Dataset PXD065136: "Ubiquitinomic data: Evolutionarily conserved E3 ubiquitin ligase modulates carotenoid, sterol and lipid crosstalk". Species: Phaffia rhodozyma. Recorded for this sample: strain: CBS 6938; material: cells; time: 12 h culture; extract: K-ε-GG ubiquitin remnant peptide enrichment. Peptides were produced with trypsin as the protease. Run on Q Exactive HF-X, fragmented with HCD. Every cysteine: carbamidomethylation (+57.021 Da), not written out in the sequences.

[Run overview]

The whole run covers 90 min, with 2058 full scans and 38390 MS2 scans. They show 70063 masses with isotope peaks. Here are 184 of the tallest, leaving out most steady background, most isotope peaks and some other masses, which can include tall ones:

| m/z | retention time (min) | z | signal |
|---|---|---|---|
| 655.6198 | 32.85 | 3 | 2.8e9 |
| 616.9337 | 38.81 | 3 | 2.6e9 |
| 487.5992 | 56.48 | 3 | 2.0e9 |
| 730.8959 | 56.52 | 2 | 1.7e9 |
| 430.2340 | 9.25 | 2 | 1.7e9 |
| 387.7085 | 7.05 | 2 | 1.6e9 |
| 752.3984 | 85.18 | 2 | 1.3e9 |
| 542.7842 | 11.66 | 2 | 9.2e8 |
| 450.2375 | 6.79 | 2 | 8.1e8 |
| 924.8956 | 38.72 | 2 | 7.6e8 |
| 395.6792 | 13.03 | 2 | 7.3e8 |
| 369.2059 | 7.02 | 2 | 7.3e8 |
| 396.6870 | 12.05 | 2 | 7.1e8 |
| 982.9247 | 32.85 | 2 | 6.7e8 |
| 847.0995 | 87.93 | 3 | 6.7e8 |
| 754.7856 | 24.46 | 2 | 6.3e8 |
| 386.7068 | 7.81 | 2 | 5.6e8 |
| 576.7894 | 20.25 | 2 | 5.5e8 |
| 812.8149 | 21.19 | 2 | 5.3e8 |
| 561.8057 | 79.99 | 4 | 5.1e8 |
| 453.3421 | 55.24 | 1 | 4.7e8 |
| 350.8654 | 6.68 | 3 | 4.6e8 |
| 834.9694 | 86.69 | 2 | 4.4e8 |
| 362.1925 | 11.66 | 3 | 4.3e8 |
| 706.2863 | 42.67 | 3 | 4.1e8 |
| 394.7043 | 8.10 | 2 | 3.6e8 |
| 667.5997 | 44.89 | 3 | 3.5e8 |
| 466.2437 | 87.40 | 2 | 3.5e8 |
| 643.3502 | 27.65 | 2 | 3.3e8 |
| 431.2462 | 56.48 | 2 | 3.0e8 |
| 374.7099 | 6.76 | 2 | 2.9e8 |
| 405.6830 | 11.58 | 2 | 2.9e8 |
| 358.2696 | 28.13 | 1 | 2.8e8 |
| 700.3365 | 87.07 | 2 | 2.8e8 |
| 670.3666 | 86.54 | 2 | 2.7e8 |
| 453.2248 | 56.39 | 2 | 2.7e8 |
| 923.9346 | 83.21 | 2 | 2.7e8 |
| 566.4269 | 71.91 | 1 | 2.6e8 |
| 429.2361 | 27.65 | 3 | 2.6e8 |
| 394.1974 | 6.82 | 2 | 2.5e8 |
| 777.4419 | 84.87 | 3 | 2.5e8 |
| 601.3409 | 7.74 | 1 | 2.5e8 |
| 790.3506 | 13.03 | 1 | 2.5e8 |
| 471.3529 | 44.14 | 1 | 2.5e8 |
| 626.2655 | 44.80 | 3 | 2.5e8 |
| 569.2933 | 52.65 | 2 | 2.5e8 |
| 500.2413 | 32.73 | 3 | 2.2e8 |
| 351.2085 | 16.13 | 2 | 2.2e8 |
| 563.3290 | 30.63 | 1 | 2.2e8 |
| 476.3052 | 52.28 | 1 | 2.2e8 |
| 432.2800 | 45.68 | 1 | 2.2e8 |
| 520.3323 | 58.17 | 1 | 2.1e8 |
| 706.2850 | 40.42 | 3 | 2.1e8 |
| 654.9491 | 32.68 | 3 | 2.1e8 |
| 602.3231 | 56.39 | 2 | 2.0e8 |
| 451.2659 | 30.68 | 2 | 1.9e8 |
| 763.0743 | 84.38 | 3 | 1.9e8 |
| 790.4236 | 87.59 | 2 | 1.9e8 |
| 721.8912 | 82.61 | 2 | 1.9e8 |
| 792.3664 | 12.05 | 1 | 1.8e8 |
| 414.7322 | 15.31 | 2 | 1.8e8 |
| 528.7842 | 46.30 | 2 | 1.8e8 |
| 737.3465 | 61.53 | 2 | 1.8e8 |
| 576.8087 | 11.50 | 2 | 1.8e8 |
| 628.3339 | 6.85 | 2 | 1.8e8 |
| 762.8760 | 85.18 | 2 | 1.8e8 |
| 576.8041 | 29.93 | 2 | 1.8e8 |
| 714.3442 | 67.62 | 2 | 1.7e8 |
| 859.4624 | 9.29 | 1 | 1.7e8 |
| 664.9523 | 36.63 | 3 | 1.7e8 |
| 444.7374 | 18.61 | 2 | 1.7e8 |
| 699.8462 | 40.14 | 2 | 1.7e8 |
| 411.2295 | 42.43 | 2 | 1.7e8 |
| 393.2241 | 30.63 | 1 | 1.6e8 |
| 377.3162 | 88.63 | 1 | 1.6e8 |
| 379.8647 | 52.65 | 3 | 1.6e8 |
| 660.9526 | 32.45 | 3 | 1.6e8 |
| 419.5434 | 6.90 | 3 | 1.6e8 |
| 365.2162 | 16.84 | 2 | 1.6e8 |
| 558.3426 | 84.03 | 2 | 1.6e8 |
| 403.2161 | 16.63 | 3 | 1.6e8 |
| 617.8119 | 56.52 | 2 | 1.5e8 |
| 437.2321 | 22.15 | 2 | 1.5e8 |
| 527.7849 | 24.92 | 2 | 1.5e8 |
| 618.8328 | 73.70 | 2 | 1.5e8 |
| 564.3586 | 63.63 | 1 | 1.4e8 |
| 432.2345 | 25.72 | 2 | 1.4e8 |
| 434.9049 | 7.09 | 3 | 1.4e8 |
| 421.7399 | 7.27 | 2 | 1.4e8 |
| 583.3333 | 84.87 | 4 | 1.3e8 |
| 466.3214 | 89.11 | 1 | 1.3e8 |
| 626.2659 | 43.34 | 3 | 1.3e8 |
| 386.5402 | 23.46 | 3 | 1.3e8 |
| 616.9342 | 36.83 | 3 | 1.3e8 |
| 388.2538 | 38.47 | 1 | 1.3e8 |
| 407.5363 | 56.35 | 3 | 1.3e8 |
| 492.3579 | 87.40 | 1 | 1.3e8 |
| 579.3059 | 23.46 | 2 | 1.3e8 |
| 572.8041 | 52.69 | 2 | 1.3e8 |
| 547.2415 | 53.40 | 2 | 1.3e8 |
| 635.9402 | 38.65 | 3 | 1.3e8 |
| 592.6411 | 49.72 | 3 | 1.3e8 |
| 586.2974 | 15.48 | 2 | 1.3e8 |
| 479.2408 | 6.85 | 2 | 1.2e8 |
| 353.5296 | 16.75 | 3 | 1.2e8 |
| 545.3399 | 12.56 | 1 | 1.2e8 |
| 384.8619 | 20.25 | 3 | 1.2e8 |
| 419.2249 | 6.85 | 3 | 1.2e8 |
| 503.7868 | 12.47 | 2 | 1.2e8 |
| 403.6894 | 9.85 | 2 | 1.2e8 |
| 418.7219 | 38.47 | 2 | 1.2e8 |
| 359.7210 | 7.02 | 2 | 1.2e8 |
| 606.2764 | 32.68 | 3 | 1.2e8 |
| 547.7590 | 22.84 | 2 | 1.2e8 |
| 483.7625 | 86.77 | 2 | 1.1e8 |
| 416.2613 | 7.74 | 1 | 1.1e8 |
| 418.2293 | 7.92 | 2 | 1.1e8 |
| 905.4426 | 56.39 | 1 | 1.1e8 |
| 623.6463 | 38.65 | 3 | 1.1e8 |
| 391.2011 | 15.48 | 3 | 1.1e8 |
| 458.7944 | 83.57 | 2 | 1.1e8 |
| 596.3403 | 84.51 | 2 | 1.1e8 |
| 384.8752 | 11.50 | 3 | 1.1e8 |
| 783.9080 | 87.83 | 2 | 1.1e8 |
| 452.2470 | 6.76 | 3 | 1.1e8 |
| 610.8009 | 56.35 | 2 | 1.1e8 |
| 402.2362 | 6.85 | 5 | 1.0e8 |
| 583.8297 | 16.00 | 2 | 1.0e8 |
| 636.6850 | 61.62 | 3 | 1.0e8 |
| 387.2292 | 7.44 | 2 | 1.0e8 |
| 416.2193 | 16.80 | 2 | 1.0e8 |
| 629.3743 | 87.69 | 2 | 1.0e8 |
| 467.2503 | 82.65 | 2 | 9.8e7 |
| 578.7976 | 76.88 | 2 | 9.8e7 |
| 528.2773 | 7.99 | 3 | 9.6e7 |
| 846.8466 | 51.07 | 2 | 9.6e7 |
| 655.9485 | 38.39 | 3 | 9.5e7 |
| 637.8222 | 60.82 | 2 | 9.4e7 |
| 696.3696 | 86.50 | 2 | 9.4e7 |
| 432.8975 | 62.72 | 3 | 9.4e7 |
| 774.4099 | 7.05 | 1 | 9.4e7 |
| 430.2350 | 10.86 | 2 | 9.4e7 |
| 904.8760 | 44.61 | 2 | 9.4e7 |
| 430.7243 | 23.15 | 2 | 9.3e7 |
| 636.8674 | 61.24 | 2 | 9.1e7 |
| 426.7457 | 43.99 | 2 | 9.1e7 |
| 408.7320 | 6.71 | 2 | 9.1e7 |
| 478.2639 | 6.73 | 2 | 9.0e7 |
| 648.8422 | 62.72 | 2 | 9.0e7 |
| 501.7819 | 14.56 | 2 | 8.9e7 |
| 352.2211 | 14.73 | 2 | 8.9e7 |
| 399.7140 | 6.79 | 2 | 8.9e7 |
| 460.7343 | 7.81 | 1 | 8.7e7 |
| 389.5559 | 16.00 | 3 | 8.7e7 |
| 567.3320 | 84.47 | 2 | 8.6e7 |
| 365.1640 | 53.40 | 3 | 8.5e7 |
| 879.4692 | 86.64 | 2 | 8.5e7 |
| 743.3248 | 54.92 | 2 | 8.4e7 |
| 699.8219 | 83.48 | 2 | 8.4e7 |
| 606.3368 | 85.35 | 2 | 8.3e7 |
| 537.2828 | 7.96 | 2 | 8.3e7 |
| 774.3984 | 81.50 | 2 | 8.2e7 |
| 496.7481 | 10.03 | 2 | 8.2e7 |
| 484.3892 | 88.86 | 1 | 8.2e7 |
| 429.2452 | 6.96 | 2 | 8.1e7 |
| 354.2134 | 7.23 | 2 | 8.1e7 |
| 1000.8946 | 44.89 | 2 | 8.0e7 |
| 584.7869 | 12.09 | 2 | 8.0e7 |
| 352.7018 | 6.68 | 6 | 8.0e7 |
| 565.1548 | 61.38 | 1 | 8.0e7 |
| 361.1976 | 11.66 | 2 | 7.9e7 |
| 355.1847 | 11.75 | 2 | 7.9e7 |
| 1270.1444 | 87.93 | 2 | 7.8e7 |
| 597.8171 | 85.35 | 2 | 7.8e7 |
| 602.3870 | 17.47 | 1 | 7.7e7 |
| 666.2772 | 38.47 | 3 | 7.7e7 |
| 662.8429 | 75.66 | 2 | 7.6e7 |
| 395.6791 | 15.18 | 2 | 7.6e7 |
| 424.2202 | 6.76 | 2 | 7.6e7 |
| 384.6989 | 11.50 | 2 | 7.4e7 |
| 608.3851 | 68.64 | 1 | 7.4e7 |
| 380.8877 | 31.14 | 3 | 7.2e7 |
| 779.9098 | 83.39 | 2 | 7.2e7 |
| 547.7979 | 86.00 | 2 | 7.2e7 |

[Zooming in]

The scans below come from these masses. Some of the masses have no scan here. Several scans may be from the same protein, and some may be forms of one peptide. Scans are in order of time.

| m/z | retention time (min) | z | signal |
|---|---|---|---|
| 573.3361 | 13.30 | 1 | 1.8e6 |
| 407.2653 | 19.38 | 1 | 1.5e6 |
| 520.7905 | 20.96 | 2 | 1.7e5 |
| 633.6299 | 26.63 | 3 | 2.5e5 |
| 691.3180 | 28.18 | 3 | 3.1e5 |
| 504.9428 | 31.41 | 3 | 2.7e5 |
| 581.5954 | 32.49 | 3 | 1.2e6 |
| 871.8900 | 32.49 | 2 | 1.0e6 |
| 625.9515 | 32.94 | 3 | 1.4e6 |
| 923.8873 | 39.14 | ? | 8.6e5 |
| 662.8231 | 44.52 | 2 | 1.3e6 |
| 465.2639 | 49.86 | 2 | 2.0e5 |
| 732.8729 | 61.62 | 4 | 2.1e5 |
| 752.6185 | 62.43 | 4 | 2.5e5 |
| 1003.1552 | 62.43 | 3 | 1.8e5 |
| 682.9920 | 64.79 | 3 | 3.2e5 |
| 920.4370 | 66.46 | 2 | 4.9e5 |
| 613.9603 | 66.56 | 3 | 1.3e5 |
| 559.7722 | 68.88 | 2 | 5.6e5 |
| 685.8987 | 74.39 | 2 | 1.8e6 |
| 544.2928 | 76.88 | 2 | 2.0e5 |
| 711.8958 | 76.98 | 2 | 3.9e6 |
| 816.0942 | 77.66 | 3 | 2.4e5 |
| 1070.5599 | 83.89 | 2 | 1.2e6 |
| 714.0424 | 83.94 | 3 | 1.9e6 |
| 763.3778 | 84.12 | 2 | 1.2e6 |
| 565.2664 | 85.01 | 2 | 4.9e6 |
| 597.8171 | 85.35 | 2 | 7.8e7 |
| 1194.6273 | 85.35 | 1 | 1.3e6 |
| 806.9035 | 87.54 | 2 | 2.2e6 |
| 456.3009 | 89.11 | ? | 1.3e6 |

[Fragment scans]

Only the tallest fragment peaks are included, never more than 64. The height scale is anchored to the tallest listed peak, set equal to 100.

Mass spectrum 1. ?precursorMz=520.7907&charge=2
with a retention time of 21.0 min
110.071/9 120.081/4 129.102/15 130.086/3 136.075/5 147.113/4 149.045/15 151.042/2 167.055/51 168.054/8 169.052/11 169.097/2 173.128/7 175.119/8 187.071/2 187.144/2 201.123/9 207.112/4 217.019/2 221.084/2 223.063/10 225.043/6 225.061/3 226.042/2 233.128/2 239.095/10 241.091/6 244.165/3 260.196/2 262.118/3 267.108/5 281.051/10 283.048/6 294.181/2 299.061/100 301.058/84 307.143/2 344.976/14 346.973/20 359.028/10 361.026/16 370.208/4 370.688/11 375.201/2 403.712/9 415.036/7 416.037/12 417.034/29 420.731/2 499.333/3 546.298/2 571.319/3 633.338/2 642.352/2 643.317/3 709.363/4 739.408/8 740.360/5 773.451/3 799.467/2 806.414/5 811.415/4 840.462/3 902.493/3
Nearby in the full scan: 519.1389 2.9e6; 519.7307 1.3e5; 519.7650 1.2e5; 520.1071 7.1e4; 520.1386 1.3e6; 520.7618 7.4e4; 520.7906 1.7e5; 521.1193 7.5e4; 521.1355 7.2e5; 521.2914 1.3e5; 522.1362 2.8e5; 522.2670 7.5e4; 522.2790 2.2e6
Candidate: TVTPATTPPR
ID confidence: very likely
Annotation: 175.119 [y1]; 642.352 [y6]; 739.408 [y7]; 370.208 [y7^2+]; 840.462 [y8]; 420.731 [y8^2+]; 201.123 [b2]; 173.128 [a2]

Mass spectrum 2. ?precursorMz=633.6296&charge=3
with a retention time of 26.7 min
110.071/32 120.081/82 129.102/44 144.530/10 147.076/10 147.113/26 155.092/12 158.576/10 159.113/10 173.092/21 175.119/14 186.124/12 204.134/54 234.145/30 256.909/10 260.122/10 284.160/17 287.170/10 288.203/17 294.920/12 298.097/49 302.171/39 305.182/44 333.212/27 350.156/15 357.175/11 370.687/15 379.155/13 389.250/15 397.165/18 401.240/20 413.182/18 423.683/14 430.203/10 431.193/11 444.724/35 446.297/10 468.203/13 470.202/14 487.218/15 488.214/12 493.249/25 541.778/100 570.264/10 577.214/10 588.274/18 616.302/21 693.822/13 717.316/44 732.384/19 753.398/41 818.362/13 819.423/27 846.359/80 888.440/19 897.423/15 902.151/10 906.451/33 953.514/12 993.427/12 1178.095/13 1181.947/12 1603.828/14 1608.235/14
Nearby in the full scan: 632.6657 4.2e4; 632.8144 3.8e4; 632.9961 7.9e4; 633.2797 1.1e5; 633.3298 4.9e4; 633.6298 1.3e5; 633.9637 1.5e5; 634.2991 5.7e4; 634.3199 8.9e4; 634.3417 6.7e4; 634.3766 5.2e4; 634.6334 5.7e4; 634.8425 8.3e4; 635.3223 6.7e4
Candidate: RGSEGTEEFSSVDEK[GG]K
ID confidence: near certain
Annotation: 147.113 [y1]; 389.250 [y2]; 732.384 [y5]; 819.423 [y6]; 906.451 [y7]; 430.203 [b4]; 588.274 [b6]; 717.316 [b7]; 846.359 [b8]; 423.683 [b8^2+]; 993.427 [b9]; 129.102 [y1-H2O]; 888.440 [y7-H2O]; 444.724 [y7-H2O^2+]; 413.182 [b4-NH3]; 470.202 [b5-NH3]; 570.264 [b6-H2O]; 350.156 [b7-H2O^2+]; 488.214 [b9-H2O^2+]; 818.362 [a8]; 487.218 [int(DEK[GG])]; 120.081 [immonium F]

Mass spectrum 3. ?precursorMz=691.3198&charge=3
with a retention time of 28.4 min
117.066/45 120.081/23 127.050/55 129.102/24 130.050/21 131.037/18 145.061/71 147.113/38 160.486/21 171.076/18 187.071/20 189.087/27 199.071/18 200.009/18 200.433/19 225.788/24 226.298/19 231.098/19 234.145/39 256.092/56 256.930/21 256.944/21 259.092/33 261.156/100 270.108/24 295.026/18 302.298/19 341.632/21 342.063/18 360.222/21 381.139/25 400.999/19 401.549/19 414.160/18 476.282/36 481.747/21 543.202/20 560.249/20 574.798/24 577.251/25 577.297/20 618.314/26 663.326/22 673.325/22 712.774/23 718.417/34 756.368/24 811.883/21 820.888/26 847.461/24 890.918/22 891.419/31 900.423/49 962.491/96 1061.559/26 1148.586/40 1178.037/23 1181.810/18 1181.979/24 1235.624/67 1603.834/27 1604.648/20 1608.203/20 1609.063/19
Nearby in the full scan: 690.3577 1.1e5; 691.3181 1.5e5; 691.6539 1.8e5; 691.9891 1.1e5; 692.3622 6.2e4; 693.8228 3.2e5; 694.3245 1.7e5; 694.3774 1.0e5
Candidate: GSEGTEEFSSVDEK[GG]K[GG]SK
ID confidence: very likely
Annotation: 147.113 [y1]; 234.145 [y2]; 476.282 [y3]; 718.417 [y4]; 847.461 [y5]; 962.491 [y6]; 481.747 [y6^2+]; 1061.559 [y7]; 1148.586 [y8]; 574.798 [y8^2+]; 1235.624 [y9]; 618.314 [y9^2+]; 756.368 [y11^2+]; 820.888 [y12^2+]; 145.061 [b2]; 129.102 [y1-H2O]; 811.883 [y12-H2O^2+]; 890.918 [y14-H2O^2+]; 891.419 [y14-NH3^2+]; 127.050 [b2-H2O]; 256.092 [b3-H2O]; 414.160 [b5-H2O]; 543.202 [b6-H2O]; 117.066 [a2]; 187.071 [int(EG)]; 231.098 [int(TE)]; 259.092 [int(EE)]; 120.081 [immonium F]

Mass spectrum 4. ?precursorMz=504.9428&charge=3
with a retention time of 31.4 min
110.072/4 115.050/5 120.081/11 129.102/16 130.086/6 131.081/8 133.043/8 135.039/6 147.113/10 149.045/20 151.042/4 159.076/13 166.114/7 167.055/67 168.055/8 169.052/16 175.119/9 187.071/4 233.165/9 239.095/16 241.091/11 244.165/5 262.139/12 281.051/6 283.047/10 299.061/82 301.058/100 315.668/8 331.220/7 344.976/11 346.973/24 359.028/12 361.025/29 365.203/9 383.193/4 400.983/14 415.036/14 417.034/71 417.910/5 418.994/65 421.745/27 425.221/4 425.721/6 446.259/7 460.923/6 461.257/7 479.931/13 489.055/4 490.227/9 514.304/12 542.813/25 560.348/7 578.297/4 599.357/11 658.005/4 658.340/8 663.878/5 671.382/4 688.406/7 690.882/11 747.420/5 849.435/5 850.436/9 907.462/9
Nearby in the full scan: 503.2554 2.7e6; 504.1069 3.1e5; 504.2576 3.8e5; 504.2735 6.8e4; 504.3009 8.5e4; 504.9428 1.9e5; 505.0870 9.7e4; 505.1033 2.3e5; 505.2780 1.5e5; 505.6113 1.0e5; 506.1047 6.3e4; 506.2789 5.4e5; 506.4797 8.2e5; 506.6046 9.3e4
Candidate: EGEIK[GG]IVSPDRR
ID confidence: very likely
Annotation: 175.119 [y1]; 331.220 [y2]; 166.114 [y2^2+]; 315.668 [y5^2+]; 365.203 [y6^2+]; 421.745 [y7^2+]; 542.813 [y8^2+]; 599.357 [y9^2+]; 663.878 [y10^2+]; 187.071 [b2]; 159.076 [a2]

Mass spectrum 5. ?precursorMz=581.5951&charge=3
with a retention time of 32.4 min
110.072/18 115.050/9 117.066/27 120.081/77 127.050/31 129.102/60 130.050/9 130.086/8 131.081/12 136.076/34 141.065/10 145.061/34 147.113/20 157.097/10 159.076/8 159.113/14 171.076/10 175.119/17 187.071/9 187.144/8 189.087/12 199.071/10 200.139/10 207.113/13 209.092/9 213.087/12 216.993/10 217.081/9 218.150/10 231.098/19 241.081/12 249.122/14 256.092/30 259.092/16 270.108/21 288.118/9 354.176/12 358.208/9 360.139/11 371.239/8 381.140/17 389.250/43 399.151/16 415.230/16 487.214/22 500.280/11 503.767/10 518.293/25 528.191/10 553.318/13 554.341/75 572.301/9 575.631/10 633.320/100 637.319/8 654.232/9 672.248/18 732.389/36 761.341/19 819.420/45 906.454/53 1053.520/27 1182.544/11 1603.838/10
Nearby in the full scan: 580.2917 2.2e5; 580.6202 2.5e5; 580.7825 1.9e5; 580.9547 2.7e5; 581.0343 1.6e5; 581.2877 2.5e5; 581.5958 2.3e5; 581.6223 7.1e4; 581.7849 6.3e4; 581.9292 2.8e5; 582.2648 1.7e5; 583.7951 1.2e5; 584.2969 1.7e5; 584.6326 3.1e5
Against scan 2, this peptide measures about 156.10 Da lighter. Recurring here: scan 2's y1, y2, y5, y6 and y7.
Candidate: GSEGTEEFSSVDEK[GG]K
ID confidence: near certain
Annotation: 147.113 [y1]; 389.250 [y2]; 518.293 [y3]; 633.320 [y4]; 732.389 [y5]; 819.420 [y6]; 906.454 [y7]; 1053.520 [y8]; 145.061 [b2]; 129.102 [y1-H2O]; 130.086 [y1-NH3]; 371.239 [y2-H2O]; 500.280 [y3-H2O]; 127.050 [b2-H2O]; 256.092 [b3-H2O]; 672.248 [b7-H2O]; 117.066 [a2]; 131.081 [int(GT-CO)]; 141.065 [int(GT-H2O)]; 159.076 [int(GT)]; 187.071 [int(EG)]; 189.087 [int(SE-CO)]; 199.071 [int(SE-H2O)]; 213.087 [int(TE-H2O)]; 217.081 [int(SE)]; 231.098 [int(TE)]; 241.081 [int(EE-H2O)]; 259.092 [int(EE)]; 270.108 [int(EGT-H2O)]; 288.118 [int(EGT)]; 360.139 [int(TEE)]; 487.214 [int(DEK[GG])]; 120.081 [immonium F]

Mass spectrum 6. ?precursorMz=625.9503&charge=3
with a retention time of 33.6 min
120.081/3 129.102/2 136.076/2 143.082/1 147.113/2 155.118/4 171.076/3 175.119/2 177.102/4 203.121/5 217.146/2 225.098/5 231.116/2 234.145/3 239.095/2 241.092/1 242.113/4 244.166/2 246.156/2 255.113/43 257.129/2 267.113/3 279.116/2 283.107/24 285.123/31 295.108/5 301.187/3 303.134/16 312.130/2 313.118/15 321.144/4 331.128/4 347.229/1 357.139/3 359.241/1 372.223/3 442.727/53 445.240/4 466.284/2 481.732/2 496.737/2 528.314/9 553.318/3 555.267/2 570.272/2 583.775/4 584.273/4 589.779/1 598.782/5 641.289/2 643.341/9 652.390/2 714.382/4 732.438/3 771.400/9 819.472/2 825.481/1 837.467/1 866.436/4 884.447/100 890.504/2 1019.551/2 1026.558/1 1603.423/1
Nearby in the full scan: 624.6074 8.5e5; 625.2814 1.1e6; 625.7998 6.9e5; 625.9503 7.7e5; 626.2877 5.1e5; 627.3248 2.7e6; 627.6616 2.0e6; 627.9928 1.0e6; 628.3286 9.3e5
Candidate: unassigned

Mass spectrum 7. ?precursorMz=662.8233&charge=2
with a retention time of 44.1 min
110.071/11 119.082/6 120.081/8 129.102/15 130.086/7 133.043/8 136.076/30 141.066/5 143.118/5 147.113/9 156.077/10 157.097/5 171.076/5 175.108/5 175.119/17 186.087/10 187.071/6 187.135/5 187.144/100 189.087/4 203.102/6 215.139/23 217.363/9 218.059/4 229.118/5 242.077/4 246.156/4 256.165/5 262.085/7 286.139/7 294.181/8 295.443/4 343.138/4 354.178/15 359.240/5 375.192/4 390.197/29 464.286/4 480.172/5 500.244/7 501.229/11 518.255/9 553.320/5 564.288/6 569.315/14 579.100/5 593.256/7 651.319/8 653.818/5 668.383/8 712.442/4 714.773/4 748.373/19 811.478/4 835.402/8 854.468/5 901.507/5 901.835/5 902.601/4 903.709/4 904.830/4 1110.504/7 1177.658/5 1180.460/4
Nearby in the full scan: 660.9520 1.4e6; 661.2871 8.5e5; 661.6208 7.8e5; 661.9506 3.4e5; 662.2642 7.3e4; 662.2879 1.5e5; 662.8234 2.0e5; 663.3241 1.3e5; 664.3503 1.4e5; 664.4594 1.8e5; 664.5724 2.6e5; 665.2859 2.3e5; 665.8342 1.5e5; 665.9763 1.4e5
Candidate: no reliable match

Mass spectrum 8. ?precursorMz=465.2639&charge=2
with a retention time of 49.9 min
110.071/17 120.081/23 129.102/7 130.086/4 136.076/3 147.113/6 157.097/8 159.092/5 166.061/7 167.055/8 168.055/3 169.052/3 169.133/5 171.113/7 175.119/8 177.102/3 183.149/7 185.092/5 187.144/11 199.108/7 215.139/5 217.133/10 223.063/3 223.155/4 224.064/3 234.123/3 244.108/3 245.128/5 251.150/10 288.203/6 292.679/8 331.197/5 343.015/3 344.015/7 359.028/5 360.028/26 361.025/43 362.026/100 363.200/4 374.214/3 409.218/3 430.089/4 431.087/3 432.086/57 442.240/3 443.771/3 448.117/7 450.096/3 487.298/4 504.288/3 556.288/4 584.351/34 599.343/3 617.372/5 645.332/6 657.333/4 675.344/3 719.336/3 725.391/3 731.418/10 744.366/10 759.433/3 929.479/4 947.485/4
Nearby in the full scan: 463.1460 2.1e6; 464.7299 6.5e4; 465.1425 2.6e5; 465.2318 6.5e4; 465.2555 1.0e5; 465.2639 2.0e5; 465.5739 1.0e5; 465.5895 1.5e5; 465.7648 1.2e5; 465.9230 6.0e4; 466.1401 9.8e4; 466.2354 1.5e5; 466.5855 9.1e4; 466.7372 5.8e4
Candidate: TPFPIQAR
ID confidence: near certain
Annotation: 175.119 [y1]; 374.214 [y3]; 487.298 [y4]; 584.351 [y5]; 292.679 [y5^2+]; 731.418 [y6]; 199.108 [b2]; 171.113 [a2]; 120.081 [immonium F]

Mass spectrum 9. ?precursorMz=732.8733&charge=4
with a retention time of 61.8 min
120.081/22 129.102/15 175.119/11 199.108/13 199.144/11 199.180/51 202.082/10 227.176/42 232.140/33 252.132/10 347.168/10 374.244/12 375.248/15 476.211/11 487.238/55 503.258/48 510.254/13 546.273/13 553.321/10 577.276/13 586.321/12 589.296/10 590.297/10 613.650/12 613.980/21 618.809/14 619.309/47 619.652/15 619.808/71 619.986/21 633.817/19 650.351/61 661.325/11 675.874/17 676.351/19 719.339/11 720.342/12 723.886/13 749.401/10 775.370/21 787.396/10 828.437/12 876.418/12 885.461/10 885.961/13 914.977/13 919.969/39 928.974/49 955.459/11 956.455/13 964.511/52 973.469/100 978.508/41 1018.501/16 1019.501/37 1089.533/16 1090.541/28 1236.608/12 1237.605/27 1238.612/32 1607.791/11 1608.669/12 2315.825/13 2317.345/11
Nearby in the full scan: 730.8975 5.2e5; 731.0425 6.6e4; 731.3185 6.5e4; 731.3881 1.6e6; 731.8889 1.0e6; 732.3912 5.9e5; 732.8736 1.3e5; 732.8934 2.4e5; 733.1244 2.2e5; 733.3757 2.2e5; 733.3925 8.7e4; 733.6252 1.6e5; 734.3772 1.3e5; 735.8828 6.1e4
Candidate: RRPAFPTTPFQPTSANSVPTNSAPSGSR
ID confidence: very likely
Annotation: 175.119 [y1]; 503.258 [y5]; 252.132 [y5^2+]; 661.325 [y7]; 775.370 [y8]; 876.418 [y9]; 973.469 [y10]; 487.238 [y10^2+]; 586.321 [b10^2+]; 650.351 [b11^2+]; 749.401 [b13^2+]; 828.437 [b15^2+]; 885.461 [b16^2+]; 928.974 [b17^2+]; 619.652 [b17^3+]; 978.508 [b18^2+]; 955.459 [y10-H2O]; 919.969 [b17-H2O^2+]; 120.081 [immonium F]; 619.986 [b17^3+ 13C]; 885.961 [b16^2+ 13C]; 956.455 [y10-H2O 13C]

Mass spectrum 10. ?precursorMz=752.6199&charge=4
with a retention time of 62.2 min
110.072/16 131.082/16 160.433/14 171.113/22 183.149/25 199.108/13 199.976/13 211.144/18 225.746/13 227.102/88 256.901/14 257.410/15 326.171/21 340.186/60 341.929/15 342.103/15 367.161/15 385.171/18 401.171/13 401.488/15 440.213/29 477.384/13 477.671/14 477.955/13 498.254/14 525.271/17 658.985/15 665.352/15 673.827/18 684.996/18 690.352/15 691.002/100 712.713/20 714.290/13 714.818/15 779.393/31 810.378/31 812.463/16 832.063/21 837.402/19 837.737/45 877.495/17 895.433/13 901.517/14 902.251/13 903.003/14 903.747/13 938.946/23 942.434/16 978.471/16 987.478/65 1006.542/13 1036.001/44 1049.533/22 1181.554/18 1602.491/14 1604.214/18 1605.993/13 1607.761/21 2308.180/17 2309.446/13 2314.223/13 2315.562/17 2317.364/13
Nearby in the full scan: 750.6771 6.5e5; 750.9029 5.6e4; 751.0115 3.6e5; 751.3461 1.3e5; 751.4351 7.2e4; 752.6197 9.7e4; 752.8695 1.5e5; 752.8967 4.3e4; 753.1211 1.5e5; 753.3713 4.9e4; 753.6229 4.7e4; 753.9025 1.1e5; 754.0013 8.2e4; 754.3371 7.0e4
Candidate: SAPEIPLDNPPSGLDGTGPIHHDEK[GG]GSR
ID confidence: very likely
Annotation: 690.352 [y5]; 942.434 [y7]; 673.827 [y11^2+]; 810.378 [y14^2+]; 895.433 [y16^2+]; 938.946 [y17^2+]; 987.478 [y18^2+]; 1036.001 [y19^2+]; 691.002 [y19^3+]; 837.402 [y23^3+]; 385.171 [b4]; 498.254 [b5]; 978.471 [y18-H2O^2+]; 367.161 [b4-H2O]; 131.082 [a2]; 326.171 [int(PLD)]; 340.186 [int(PEI)]; 440.213 [int(PLDN)]; 665.352 [int(PEIPLD)]; 110.072 [immonium H]; 837.737 [y23^3+ 13C]

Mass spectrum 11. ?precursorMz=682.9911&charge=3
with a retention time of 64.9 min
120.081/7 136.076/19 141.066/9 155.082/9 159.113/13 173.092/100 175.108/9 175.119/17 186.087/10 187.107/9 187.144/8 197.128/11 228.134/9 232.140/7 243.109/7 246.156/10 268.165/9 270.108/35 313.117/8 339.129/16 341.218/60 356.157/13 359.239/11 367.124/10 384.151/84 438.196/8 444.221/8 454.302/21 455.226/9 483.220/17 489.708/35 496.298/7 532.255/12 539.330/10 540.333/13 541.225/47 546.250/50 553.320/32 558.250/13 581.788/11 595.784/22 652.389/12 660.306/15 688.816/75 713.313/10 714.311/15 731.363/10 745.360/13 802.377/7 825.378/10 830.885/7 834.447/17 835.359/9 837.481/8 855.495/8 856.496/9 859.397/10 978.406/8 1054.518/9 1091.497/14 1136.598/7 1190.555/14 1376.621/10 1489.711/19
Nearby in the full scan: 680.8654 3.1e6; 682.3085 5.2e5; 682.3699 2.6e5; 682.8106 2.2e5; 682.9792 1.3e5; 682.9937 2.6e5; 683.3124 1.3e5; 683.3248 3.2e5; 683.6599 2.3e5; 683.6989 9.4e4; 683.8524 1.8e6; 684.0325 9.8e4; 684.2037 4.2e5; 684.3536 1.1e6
Candidate: unknown

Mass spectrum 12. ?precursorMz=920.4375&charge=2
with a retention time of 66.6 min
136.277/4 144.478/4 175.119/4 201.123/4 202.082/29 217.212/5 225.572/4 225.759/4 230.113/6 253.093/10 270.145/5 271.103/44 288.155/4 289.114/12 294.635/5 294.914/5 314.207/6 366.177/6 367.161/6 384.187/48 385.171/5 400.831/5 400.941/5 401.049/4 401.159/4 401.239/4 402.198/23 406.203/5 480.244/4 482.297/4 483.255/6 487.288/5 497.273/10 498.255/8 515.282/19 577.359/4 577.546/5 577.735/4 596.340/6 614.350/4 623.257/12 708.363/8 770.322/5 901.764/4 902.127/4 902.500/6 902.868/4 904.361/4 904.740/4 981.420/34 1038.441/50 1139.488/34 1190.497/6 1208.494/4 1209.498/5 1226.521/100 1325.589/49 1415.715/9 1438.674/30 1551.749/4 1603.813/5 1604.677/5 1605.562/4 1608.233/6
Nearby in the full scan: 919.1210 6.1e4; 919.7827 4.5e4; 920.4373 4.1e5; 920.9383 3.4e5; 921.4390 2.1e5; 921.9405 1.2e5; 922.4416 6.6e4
Candidate: NSSILVSTGPNFGCGSSR
ID confidence: near certain
Annotation: 175.119 [y1]; 406.203 [y4]; 623.257 [y6]; 770.322 [y7]; 981.420 [y9]; 1038.441 [y10]; 1139.488 [y11]; 1226.521 [y12]; 1325.589 [y13]; 1438.674 [y14]; 1551.749 [y15]; 202.082 [b2]; 289.114 [b3]; 402.198 [b4]; 515.282 [b5]; 614.350 [b6]; 1209.498 [y12-NH3]; 271.103 [b3-H2O]; 384.187 [b4-H2O]; 385.171 [b4-NH3]; 497.273 [b5-H2O]; 498.255 [b5-NH3]; 596.340 [b6-H2O]; 487.288 [a5]; 201.123 [int(SI)]; 270.145 [int(SSI-H2O)]; 288.155 [int(SSI)]; 314.207 [int(SIL)]; 401.239 [int(SSIL)]

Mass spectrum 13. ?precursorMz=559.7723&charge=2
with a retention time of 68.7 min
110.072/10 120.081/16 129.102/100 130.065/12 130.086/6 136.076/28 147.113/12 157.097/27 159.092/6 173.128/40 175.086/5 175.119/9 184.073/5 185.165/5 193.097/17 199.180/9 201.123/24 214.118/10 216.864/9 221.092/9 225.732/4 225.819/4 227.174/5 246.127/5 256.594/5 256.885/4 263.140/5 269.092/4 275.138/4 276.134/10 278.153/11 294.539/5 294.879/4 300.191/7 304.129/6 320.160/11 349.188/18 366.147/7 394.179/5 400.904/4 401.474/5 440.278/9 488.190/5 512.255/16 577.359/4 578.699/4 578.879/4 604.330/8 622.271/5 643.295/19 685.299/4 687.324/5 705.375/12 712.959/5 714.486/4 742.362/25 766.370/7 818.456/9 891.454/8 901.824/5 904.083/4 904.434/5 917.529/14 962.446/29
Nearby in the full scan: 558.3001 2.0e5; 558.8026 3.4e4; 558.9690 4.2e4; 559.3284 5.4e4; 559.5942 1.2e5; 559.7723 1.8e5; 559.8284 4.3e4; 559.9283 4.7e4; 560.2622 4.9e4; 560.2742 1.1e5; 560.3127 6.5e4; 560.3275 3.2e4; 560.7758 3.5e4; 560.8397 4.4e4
Candidate: GVGYVMYAMK
ID confidence: near certain
Annotation: 147.113 [y1]; 278.153 [y2]; 349.188 [y3]; 512.255 [y4]; 643.295 [y5]; 742.362 [y6]; 962.446 [y8]; 157.097 [b2]; 214.118 [b3]; 130.086 [y1-NH3]; 129.102 [a2]; 193.097 [int(GY-CO)]; 221.092 [int(GY)]; 263.140 [int(YV)]; 320.160 [int(VGY)]; 366.147 [int(MYA)]; 394.179 [int(YVM)]; 136.076 [immonium Y]

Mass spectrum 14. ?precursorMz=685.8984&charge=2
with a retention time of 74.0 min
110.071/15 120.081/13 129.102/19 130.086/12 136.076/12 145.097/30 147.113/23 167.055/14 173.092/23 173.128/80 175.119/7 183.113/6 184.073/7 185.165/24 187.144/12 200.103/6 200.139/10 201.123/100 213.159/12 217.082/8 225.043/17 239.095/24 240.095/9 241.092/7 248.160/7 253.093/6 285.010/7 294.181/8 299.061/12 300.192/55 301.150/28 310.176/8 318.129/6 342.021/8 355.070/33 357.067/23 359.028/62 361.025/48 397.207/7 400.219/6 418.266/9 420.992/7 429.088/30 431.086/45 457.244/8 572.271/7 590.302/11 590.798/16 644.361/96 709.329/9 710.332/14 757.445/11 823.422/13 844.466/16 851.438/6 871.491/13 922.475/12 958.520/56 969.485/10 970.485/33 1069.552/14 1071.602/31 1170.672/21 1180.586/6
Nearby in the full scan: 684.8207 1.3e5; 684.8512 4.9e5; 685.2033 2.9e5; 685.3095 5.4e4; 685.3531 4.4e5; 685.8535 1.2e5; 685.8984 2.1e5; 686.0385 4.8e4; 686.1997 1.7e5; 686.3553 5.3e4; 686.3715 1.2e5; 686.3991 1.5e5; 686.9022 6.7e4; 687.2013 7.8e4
Candidate: TVVISNIPEGLTK
ID confidence: near certain
Annotation: 147.113 [y1]; 248.160 [y2]; 418.266 [y4]; 644.361 [y6]; 757.445 [y7]; 871.491 [y8]; 958.520 [y9]; 1071.602 [y10]; 1170.672 [y11]; 201.123 [b2]; 300.192 [b3]; 129.102 [y1-H2O]; 130.086 [y1-NH3]; 183.113 [b2-H2O]; 173.128 [a2]; 397.207 [int(IPEG)]

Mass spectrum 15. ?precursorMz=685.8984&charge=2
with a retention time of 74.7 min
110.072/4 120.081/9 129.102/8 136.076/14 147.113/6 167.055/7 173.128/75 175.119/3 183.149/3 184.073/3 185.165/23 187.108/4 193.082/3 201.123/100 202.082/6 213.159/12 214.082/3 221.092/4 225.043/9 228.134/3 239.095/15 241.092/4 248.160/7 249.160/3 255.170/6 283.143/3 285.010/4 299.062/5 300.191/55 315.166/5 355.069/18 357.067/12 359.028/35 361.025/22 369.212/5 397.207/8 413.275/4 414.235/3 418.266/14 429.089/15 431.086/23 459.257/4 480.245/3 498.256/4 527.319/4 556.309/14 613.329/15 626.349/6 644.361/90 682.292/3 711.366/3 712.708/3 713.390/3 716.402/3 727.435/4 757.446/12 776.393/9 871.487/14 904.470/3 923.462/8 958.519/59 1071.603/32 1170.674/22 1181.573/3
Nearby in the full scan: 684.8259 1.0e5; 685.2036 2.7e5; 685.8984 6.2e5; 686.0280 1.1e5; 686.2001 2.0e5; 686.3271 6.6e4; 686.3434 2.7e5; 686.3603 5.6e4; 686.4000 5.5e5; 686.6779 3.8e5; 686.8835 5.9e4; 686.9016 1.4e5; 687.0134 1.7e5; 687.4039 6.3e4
Same precursor as scan 14. The peaks in common include that scan's y2, y4, y6, y7, y8, y9, y10 and y11.
Candidate: TVVISNIPEGLTK
ID confidence: near certain
Annotation: 147.113 [y1]; 248.160 [y2]; 418.266 [y4]; 644.361 [y6]; 757.446 [y7]; 871.487 [y8]; 958.519 [y9]; 1071.603 [y10]; 1170.674 [y11]; 201.123 [b2]; 300.191 [b3]; 413.275 [b4]; 727.435 [b7]; 129.102 [y1-H2O]; 626.349 [y6-H2O]; 173.128 [a2]; 184.073 [int(SN-H2O)]; 185.165 [int(VI-CO)]; 202.082 [int(SN)]; 213.159 [int(VI)]; 228.134 [int(NI)]; 315.166 [int(ISN)]; 397.207 [int(IPEG)]; 414.235 [int(VISN)]; 498.256 [int(PEGLT)]

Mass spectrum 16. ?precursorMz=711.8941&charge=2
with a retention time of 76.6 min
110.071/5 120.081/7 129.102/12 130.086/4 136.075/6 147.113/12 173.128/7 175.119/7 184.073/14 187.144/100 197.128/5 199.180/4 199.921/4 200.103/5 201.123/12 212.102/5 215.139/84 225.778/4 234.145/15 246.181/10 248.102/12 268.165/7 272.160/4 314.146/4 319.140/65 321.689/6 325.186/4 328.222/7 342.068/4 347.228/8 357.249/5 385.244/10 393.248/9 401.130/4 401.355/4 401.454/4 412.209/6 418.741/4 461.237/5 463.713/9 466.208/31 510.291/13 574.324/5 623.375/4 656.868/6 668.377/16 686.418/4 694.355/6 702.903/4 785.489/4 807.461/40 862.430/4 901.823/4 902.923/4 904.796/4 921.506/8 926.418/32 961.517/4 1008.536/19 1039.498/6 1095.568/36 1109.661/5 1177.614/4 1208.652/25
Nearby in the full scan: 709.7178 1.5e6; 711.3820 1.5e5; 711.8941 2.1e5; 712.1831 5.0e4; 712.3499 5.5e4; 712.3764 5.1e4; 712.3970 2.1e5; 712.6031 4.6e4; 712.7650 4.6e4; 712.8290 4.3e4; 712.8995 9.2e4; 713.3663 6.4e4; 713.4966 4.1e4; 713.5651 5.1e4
Candidate: TLLSSNPSLYISK
ID confidence: near certain
Annotation: 147.113 [y1]; 234.145 [y2]; 347.228 [y3]; 510.291 [y4]; 623.375 [y5]; 807.461 [y7]; 921.506 [y8]; 1008.536 [y9]; 1095.568 [y10]; 1208.652 [y11]; 215.139 [b2]; 328.222 [b3]; 129.102 [y1-H2O]; 130.086 [y1-NH3]; 197.128 [b2-H2O]; 187.144 [a2]; 173.128 [int(LS-CO)]; 201.123 [int(LS)]; 212.102 [int(NP)]; 461.237 [int(PSLY)]; 574.324 [int(PSLYI)]; 136.075 [immonium Y]

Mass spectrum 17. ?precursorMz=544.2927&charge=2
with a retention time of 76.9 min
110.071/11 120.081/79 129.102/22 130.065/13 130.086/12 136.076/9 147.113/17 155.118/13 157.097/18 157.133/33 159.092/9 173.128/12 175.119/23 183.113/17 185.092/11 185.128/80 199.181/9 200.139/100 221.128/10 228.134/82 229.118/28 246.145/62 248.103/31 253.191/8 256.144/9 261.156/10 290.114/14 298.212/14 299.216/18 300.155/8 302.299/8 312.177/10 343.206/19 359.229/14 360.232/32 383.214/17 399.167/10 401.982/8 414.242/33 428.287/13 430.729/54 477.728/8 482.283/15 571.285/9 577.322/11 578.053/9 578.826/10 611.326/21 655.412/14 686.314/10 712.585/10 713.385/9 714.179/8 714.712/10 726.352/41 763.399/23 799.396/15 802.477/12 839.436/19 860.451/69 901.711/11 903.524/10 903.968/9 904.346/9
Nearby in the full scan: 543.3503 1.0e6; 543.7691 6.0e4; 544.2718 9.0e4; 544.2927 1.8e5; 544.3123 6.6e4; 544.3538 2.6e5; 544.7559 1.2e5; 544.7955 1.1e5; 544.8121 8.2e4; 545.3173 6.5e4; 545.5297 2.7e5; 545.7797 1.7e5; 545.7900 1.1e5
Candidate: NLPWDTTLK
ID confidence: likely
Annotation: 147.113 [y1]; 577.322 [y5]; 763.399 [y6]; 860.451 [y7]; 430.729 [y7^2+]; 228.134 [b2]; 129.102 [y1-H2O]; 130.086 [y1-NH3]; 200.139 [a2]; 399.167 [int(PWD)]; 159.092 [immonium W]

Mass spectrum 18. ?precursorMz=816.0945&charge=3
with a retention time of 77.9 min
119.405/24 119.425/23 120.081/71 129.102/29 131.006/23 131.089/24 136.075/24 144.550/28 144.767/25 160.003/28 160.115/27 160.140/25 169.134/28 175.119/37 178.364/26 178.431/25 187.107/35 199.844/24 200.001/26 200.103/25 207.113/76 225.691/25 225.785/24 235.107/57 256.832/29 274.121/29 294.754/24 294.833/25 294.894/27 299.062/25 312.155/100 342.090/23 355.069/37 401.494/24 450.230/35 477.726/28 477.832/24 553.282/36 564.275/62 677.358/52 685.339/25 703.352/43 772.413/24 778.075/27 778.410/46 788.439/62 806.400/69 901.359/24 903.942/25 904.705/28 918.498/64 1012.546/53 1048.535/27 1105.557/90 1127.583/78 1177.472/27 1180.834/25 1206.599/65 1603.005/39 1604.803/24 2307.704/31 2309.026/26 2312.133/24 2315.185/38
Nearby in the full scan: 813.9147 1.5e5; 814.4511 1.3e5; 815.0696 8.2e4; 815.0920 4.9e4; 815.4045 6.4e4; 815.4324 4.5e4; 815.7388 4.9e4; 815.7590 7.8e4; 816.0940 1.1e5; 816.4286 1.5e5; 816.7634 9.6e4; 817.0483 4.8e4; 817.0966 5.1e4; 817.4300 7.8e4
Candidate: RPSNFTIPVDLTGK[GG]ELNSSTR
ID confidence: near certain
Annotation: 175.119 [y1]; 450.230 [y4]; 564.275 [y5]; 677.358 [y6]; 806.400 [y7]; 1048.535 [y8]; 1105.557 [y9]; 553.282 [y9^2+]; 1206.599 [y10]; 703.352 [b6]; 1127.583 [b10]; 685.339 [b6-H2O]; 312.155 [int(PVD)]; 120.081 [immonium F]

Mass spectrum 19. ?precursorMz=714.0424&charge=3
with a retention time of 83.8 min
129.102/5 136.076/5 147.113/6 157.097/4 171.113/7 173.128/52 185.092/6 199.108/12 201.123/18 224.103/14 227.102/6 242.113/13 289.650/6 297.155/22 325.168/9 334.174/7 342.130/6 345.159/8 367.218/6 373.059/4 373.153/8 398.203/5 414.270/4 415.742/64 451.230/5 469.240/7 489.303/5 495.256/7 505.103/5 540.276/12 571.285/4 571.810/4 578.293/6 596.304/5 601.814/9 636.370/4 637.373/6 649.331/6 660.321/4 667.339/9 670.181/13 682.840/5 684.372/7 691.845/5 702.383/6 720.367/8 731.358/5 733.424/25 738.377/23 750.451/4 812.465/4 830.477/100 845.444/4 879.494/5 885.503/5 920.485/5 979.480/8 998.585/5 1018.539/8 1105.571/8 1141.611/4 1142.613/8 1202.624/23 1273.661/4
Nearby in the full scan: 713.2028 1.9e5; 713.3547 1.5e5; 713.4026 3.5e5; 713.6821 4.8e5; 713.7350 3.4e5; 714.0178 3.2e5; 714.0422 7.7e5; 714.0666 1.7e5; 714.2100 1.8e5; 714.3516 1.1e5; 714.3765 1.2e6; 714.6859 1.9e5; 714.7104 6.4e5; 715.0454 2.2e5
Candidate: SIPTPAQTAAPSGMPPFTQLK
ID confidence: near certain
Annotation: 147.113 [y1]; 489.303 [y4]; 636.370 [y5]; 733.424 [y6]; 367.218 [y6^2+]; 830.477 [y7]; 415.742 [y7^2+]; 1018.539 [y9]; 1105.571 [y10]; 1202.624 [y11]; 601.814 [y11^2+]; 1273.661 [y12]; 201.123 [b2]; 129.102 [y1-H2O]; 812.465 [y7-H2O]; 920.485 [b10-H2O]; 173.128 [a2]; 157.097 [int(PS-CO)]; 171.113 [int(PT-CO)]; 185.092 [int(PS)]; 199.108 [int(PT)]; 224.103 [int(PSG-H2O)]; 242.113 [int(PSG)]; 297.155 [int(PAQ)]; 373.153 [int(PSGM)]; 398.203 [int(TPAQ)]; 469.240 [int(PAQTA)]; 495.256 [int(PTPAQ)]; 540.276 [int(PAQTAA)]; 571.285 [int(PPFTQ)]; 596.304 [int(PTPAQT)]; 684.372 [int(PPFTQL)]

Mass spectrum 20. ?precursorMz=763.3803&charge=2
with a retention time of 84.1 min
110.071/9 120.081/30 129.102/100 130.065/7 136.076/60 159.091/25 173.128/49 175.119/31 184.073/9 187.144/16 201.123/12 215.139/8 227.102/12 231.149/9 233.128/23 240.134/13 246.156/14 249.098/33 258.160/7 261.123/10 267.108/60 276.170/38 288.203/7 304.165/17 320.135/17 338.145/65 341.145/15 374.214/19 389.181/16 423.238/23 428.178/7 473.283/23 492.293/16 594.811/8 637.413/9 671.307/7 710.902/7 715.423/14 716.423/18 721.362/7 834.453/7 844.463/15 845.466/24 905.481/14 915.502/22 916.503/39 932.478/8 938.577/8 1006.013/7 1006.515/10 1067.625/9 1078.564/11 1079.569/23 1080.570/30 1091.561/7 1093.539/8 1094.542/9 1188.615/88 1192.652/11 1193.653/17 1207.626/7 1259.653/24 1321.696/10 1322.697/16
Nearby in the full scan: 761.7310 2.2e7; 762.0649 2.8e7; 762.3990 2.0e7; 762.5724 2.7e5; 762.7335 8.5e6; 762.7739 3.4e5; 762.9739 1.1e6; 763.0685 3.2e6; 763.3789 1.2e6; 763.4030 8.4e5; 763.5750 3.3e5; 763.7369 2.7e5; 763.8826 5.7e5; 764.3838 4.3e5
Candidate: EHAPWALNDFGIR
ID confidence: near certain
Annotation: 175.119 [y1]; 288.203 [y2]; 492.293 [y4]; 721.362 [y6]; 834.453 [y7]; 905.481 [y8]; 1091.561 [y9]; 1188.615 [y10]; 594.811 [y10^2+]; 1259.653 [y11]; 267.108 [b2]; 338.145 [b3]; 249.098 [b2-H2O]; 320.135 [b3-H2O]; 110.071 [immonium H]; 120.081 [immonium F]; 159.091 [immonium W]

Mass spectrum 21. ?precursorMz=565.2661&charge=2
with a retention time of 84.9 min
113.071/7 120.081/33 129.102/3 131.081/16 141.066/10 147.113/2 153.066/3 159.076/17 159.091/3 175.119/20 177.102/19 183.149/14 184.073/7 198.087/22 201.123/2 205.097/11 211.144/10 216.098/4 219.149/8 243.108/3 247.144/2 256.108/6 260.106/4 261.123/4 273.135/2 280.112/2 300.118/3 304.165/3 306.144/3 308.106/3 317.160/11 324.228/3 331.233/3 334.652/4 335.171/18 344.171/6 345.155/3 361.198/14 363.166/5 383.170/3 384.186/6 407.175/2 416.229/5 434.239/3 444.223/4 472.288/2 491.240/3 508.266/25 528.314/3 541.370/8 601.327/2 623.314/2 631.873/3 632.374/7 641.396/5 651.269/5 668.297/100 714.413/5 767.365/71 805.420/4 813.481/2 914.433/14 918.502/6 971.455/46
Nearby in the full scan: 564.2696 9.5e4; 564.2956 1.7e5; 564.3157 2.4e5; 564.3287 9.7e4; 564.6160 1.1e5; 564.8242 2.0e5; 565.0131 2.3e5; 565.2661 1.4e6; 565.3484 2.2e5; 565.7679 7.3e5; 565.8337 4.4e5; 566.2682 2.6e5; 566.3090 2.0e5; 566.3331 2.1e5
Candidate: GTGFVCFWR
ID confidence: near certain
Annotation: 175.119 [y1]; 361.198 [y2]; 508.266 [y3]; 668.297 [y4]; 334.652 [y4^2+]; 767.365 [y5]; 384.186 [y5^2+]; 914.433 [y6]; 971.455 [y7]; 159.076 [b2]; 216.098 [b3]; 363.166 [b4]; 344.171 [y2-NH3]; 491.240 [y3-NH3]; 651.269 [y4-NH3]; 141.066 [b2-H2O]; 198.087 [b3-H2O]; 345.155 [b4-H2O]; 444.223 [b5-H2O]; 131.081 [a2]; 335.171 [a4]; 177.102 [int(GF-CO)]; 205.097 [int(GF)]; 219.149 [int(FV-CO)]; 247.144 [int(FV)]; 260.106 [int(VC)]; 280.112 [int(CF-CO)]; 304.165 [int(GFV)]; 306.144 [int(TGF)]; 308.106 [int(CF)]; 407.175 [int(FVC)]; 120.081 [immonium F]; 159.091 [immonium W]

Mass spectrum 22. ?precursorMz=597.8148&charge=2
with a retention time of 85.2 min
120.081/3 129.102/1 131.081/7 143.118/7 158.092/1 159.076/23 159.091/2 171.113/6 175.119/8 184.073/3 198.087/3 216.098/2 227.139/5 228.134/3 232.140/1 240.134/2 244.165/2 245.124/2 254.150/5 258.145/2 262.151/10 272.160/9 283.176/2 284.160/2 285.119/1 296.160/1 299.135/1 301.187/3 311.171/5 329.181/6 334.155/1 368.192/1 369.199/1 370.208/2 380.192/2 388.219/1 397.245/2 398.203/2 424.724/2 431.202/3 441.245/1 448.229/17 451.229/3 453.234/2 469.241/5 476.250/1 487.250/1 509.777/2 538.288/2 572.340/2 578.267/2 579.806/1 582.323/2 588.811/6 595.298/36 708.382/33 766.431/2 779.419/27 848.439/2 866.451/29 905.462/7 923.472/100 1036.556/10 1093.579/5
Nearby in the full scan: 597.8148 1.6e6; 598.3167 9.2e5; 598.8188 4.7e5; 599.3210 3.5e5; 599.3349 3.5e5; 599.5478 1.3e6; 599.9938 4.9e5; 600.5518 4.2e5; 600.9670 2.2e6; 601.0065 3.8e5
Candidate: TGLGSALFWSR
ID confidence: near certain
Annotation: 175.119 [y1]; 262.151 [y2]; 448.229 [y3]; 595.298 [y4]; 708.382 [y5]; 779.419 [y6]; 866.451 [y7]; 923.472 [y8]; 1036.556 [y9]; 1093.579 [y10]; 159.076 [b2]; 272.160 [b3]; 329.181 [b4]; 487.250 [b6]; 158.092 [y1-NH3]; 245.124 [y2-NH3]; 431.202 [y3-NH3]; 578.267 [y4-NH3]; 848.439 [y7-H2O]; 424.724 [y7-H2O^2+]; 905.462 [y8-H2O]; 453.234 [y8-H2O^2+]; 509.777 [y9-H2O^2+]; 538.288 [y10-H2O^2+]; 254.150 [b3-H2O]; 311.171 [b4-H2O]; 398.203 [b5-H2O]; 469.241 [b6-H2O]; 582.323 [b7-H2O]; 131.081 [a2]; 244.165 [a3]; 301.187 [a4]; 588.811 [precursor-H2O^2+]; 143.118 [int(GL-CO)]; 171.113 [int(GL)]; 198.087 [int(GSA-H2O)]; 216.098 [int(GSA)]; 228.134 [int(GLG)]; 240.134 [int(LGS-H2O)]; 258.145 [int(LGS)]; 334.155 [int(FW)]; 120.081 [immonium F]; 159.091 [immonium W]

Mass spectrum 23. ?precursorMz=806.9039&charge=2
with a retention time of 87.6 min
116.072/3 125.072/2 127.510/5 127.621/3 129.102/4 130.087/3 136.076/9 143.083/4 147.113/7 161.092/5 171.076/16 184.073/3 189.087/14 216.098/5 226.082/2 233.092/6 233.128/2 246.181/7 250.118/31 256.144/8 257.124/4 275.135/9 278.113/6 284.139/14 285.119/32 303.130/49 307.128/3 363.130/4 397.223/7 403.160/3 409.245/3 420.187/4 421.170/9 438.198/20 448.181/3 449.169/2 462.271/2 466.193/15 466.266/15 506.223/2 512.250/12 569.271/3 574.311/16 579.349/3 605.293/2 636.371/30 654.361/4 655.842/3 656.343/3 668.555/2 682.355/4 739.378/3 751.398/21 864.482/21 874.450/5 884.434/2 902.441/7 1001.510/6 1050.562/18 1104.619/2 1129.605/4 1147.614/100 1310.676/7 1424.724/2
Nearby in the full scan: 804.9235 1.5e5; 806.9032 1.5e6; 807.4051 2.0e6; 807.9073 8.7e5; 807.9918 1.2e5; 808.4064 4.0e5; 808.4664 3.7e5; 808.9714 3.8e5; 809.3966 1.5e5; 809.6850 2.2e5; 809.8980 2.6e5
Candidate: STNYPWLDGLGYVK
ID confidence: near certain
Annotation: 147.113 [y1]; 246.181 [y2]; 409.245 [y3]; 466.266 [y4]; 579.349 [y5]; 636.371 [y6]; 751.398 [y7]; 864.482 [y8]; 1050.562 [y9]; 1147.614 [y10]; 574.311 [y10^2+]; 1310.676 [y11]; 655.842 [y11^2+]; 1424.724 [y12]; 189.087 [b2]; 303.130 [b3]; 466.193 [b4]; 129.102 [y1-H2O]; 130.087 [y1-NH3]; 1129.605 [y10-H2O]; 171.076 [b2-H2O]; 285.119 [b3-H2O]; 448.181 [b4-H2O]; 449.169 [b4-NH3]; 161.092 [a2]; 275.135 [a3]; 438.198 [a4]; 216.098 [int(TN)]; 250.118 [int(NY-CO)]; 256.144 [int(PW-CO)]; 278.113 [int(NY)]; 284.139 [int(PW)]; 397.223 [int(PWL)]; 512.250 [int(PWLD)]; 569.271 [int(PWLDG)]; 682.355 [int(PWLDGL)]; 136.076 [immonium Y]; 656.343 [y11^2+ 13C]

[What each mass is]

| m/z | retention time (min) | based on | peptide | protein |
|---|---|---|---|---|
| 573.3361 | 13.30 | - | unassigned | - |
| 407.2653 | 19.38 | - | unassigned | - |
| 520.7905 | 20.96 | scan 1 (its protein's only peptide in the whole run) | TVTPATTPPR | Nucleotide-binding, alpha-beta plait (A0A0F7SGV2) (rests on one peptide) |
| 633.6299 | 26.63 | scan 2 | RGSEGTEEFSSVDEK[GG]K | Uridine permease/thiamine transporter/allantoin transport (A0A0F7SRJ8) |
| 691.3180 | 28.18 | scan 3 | GSEGTEEFSSVDEK[GG]K[GG]SK | Uridine permease/thiamine transporter/allantoin transport (A0A0F7SRJ8) |
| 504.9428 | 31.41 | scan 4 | EGEIK[GG]IVSPDRR | Uridine permease/thiamine transporter/allantoin transport (A0A0F7SRJ8) |
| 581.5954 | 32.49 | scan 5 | GSEGTEEFSSVDEK[GG]K | Uridine permease/thiamine transporter/allantoin transport (A0A0F7SRJ8) |
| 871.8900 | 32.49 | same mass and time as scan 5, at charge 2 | GSEGTEEFSSVDEK[GG]K | Uridine permease/thiamine transporter/allantoin transport (A0A0F7SRJ8) |
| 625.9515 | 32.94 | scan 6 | unassigned | - |
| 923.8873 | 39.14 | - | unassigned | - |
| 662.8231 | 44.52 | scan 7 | unassigned | - |
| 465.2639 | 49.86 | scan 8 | TPFPIQAR | Uridine permease/thiamine transporter/allantoin transport (A0A0F7SRJ8) |
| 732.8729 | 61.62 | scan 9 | RRPAFPTTPFQPTSANSVPTNSAPSGSR | Nucleolar protein fibrillarin NOP77 (RRM superfamily) (A0A0F7SQP4) |
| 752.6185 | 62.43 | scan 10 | SAPEIPLDNPPSGLDGTGPIHHDEK[GG]GSR | Synaptic vesicle transporter SVOP and related transporters (Major facilitator superfamily) (A0A0F7SKY0) |
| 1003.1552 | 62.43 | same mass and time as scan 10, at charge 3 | SAPEIPLDNPPSGLDGTGPIHHDEK[GG]GSR | Synaptic vesicle transporter SVOP and related transporters (Major facilitator superfamily) (A0A0F7SKY0) |
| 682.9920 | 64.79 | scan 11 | unassigned | - |
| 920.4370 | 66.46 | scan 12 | NSSILVSTGPNFGCGSSR | 3-isopropylmalate dehydratase (A0A0F7SJE7) |
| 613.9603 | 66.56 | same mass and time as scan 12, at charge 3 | NSSILVSTGPNFGCGSSR | 3-isopropylmalate dehydratase (A0A0F7SJE7) |
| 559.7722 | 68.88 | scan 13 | GVGYVMYAMK | Nucleolar protein fibrillarin NOP77 (RRM superfamily) (A0A0F7SQP4) |
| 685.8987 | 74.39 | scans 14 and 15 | TVVISNIPEGLTK | Nucleolar protein fibrillarin NOP77 (RRM superfamily) (A0A0F7SQP4) |
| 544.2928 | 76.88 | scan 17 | NLPWDTTLK (uncertain) | Nucleolar protein fibrillarin NOP77 (RRM superfamily) (A0A0F7SQP4), if the peptide is right |
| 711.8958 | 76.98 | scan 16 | TLLSSNPSLYISK | Nucleolar protein fibrillarin NOP77 (RRM superfamily) (A0A0F7SQP4) |
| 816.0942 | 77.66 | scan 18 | RPSNFTIPVDLTGK[GG]ELNSSTR | Synaptic vesicle transporter SVOP and related transporters (Major facilitator superfamily) (A0A0F7SKY0) |
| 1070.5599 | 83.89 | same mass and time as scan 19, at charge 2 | SIPTPAQTAAPSGMPPFTQLK | 3-isopropylmalate dehydratase (A0A0F7SJE7) |
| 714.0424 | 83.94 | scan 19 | SIPTPAQTAAPSGMPPFTQLK | 3-isopropylmalate dehydratase (A0A0F7SJE7) |
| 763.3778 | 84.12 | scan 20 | EHAPWALNDFGIR | 3-isopropylmalate dehydratase (A0A0F7SJE7) |
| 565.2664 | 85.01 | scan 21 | GTGFVCFWR | Nucleolar protein fibrillarin NOP77 (RRM superfamily) (A0A0F7SQP4) |
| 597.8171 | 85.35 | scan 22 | TGLGSALFWSR | 3-isopropylmalate dehydratase (A0A0F7SJE7) |
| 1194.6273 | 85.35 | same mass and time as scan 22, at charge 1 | TGLGSALFWSR | 3-isopropylmalate dehydratase (A0A0F7SJE7) |
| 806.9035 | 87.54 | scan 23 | STNYPWLDGLGYVK | 3-isopropylmalate dehydratase (A0A0F7SJE7) |
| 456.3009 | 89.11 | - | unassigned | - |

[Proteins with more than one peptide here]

- Scans 2, 3, 4, 5 and 8: 5 peptides of Uridine permease/thiamine transporter/allantoin transport (A0A0F7SRJ8, Phaffia rhodozyma). These scans cover residues 99-106 and 524-552 of its 563 residues.
- Scans 9, 13, 14, 15, 16 and 21: 5 peptides of Nucleolar protein fibrillarin NOP77 (RRM superfamily) (A0A0F7SQP4, Phaffia rhodozyma). These scans cover residues 63-72, 124-151, 161-173, 452-460 and 589-601 of its 955 residues. Scan 17 may belong here too.
- Scans 10 and 18: 2 peptides of Synaptic vesicle transporter SVOP and related transporters (Major facilitator superfamily) (A0A0F7SKY0, Phaffia rhodozyma). These scans cover residues 480-507 and 524-544 of its 586 residues.
- Scans 12, 19, 20, 22 and 23: 5 peptides of 3-isopropylmalate dehydratase (A0A0F7SJE7, Phaffia rhodozyma). These scans cover residues 528-548, 576-586, 607-637 and 734-747 of its 768 residues.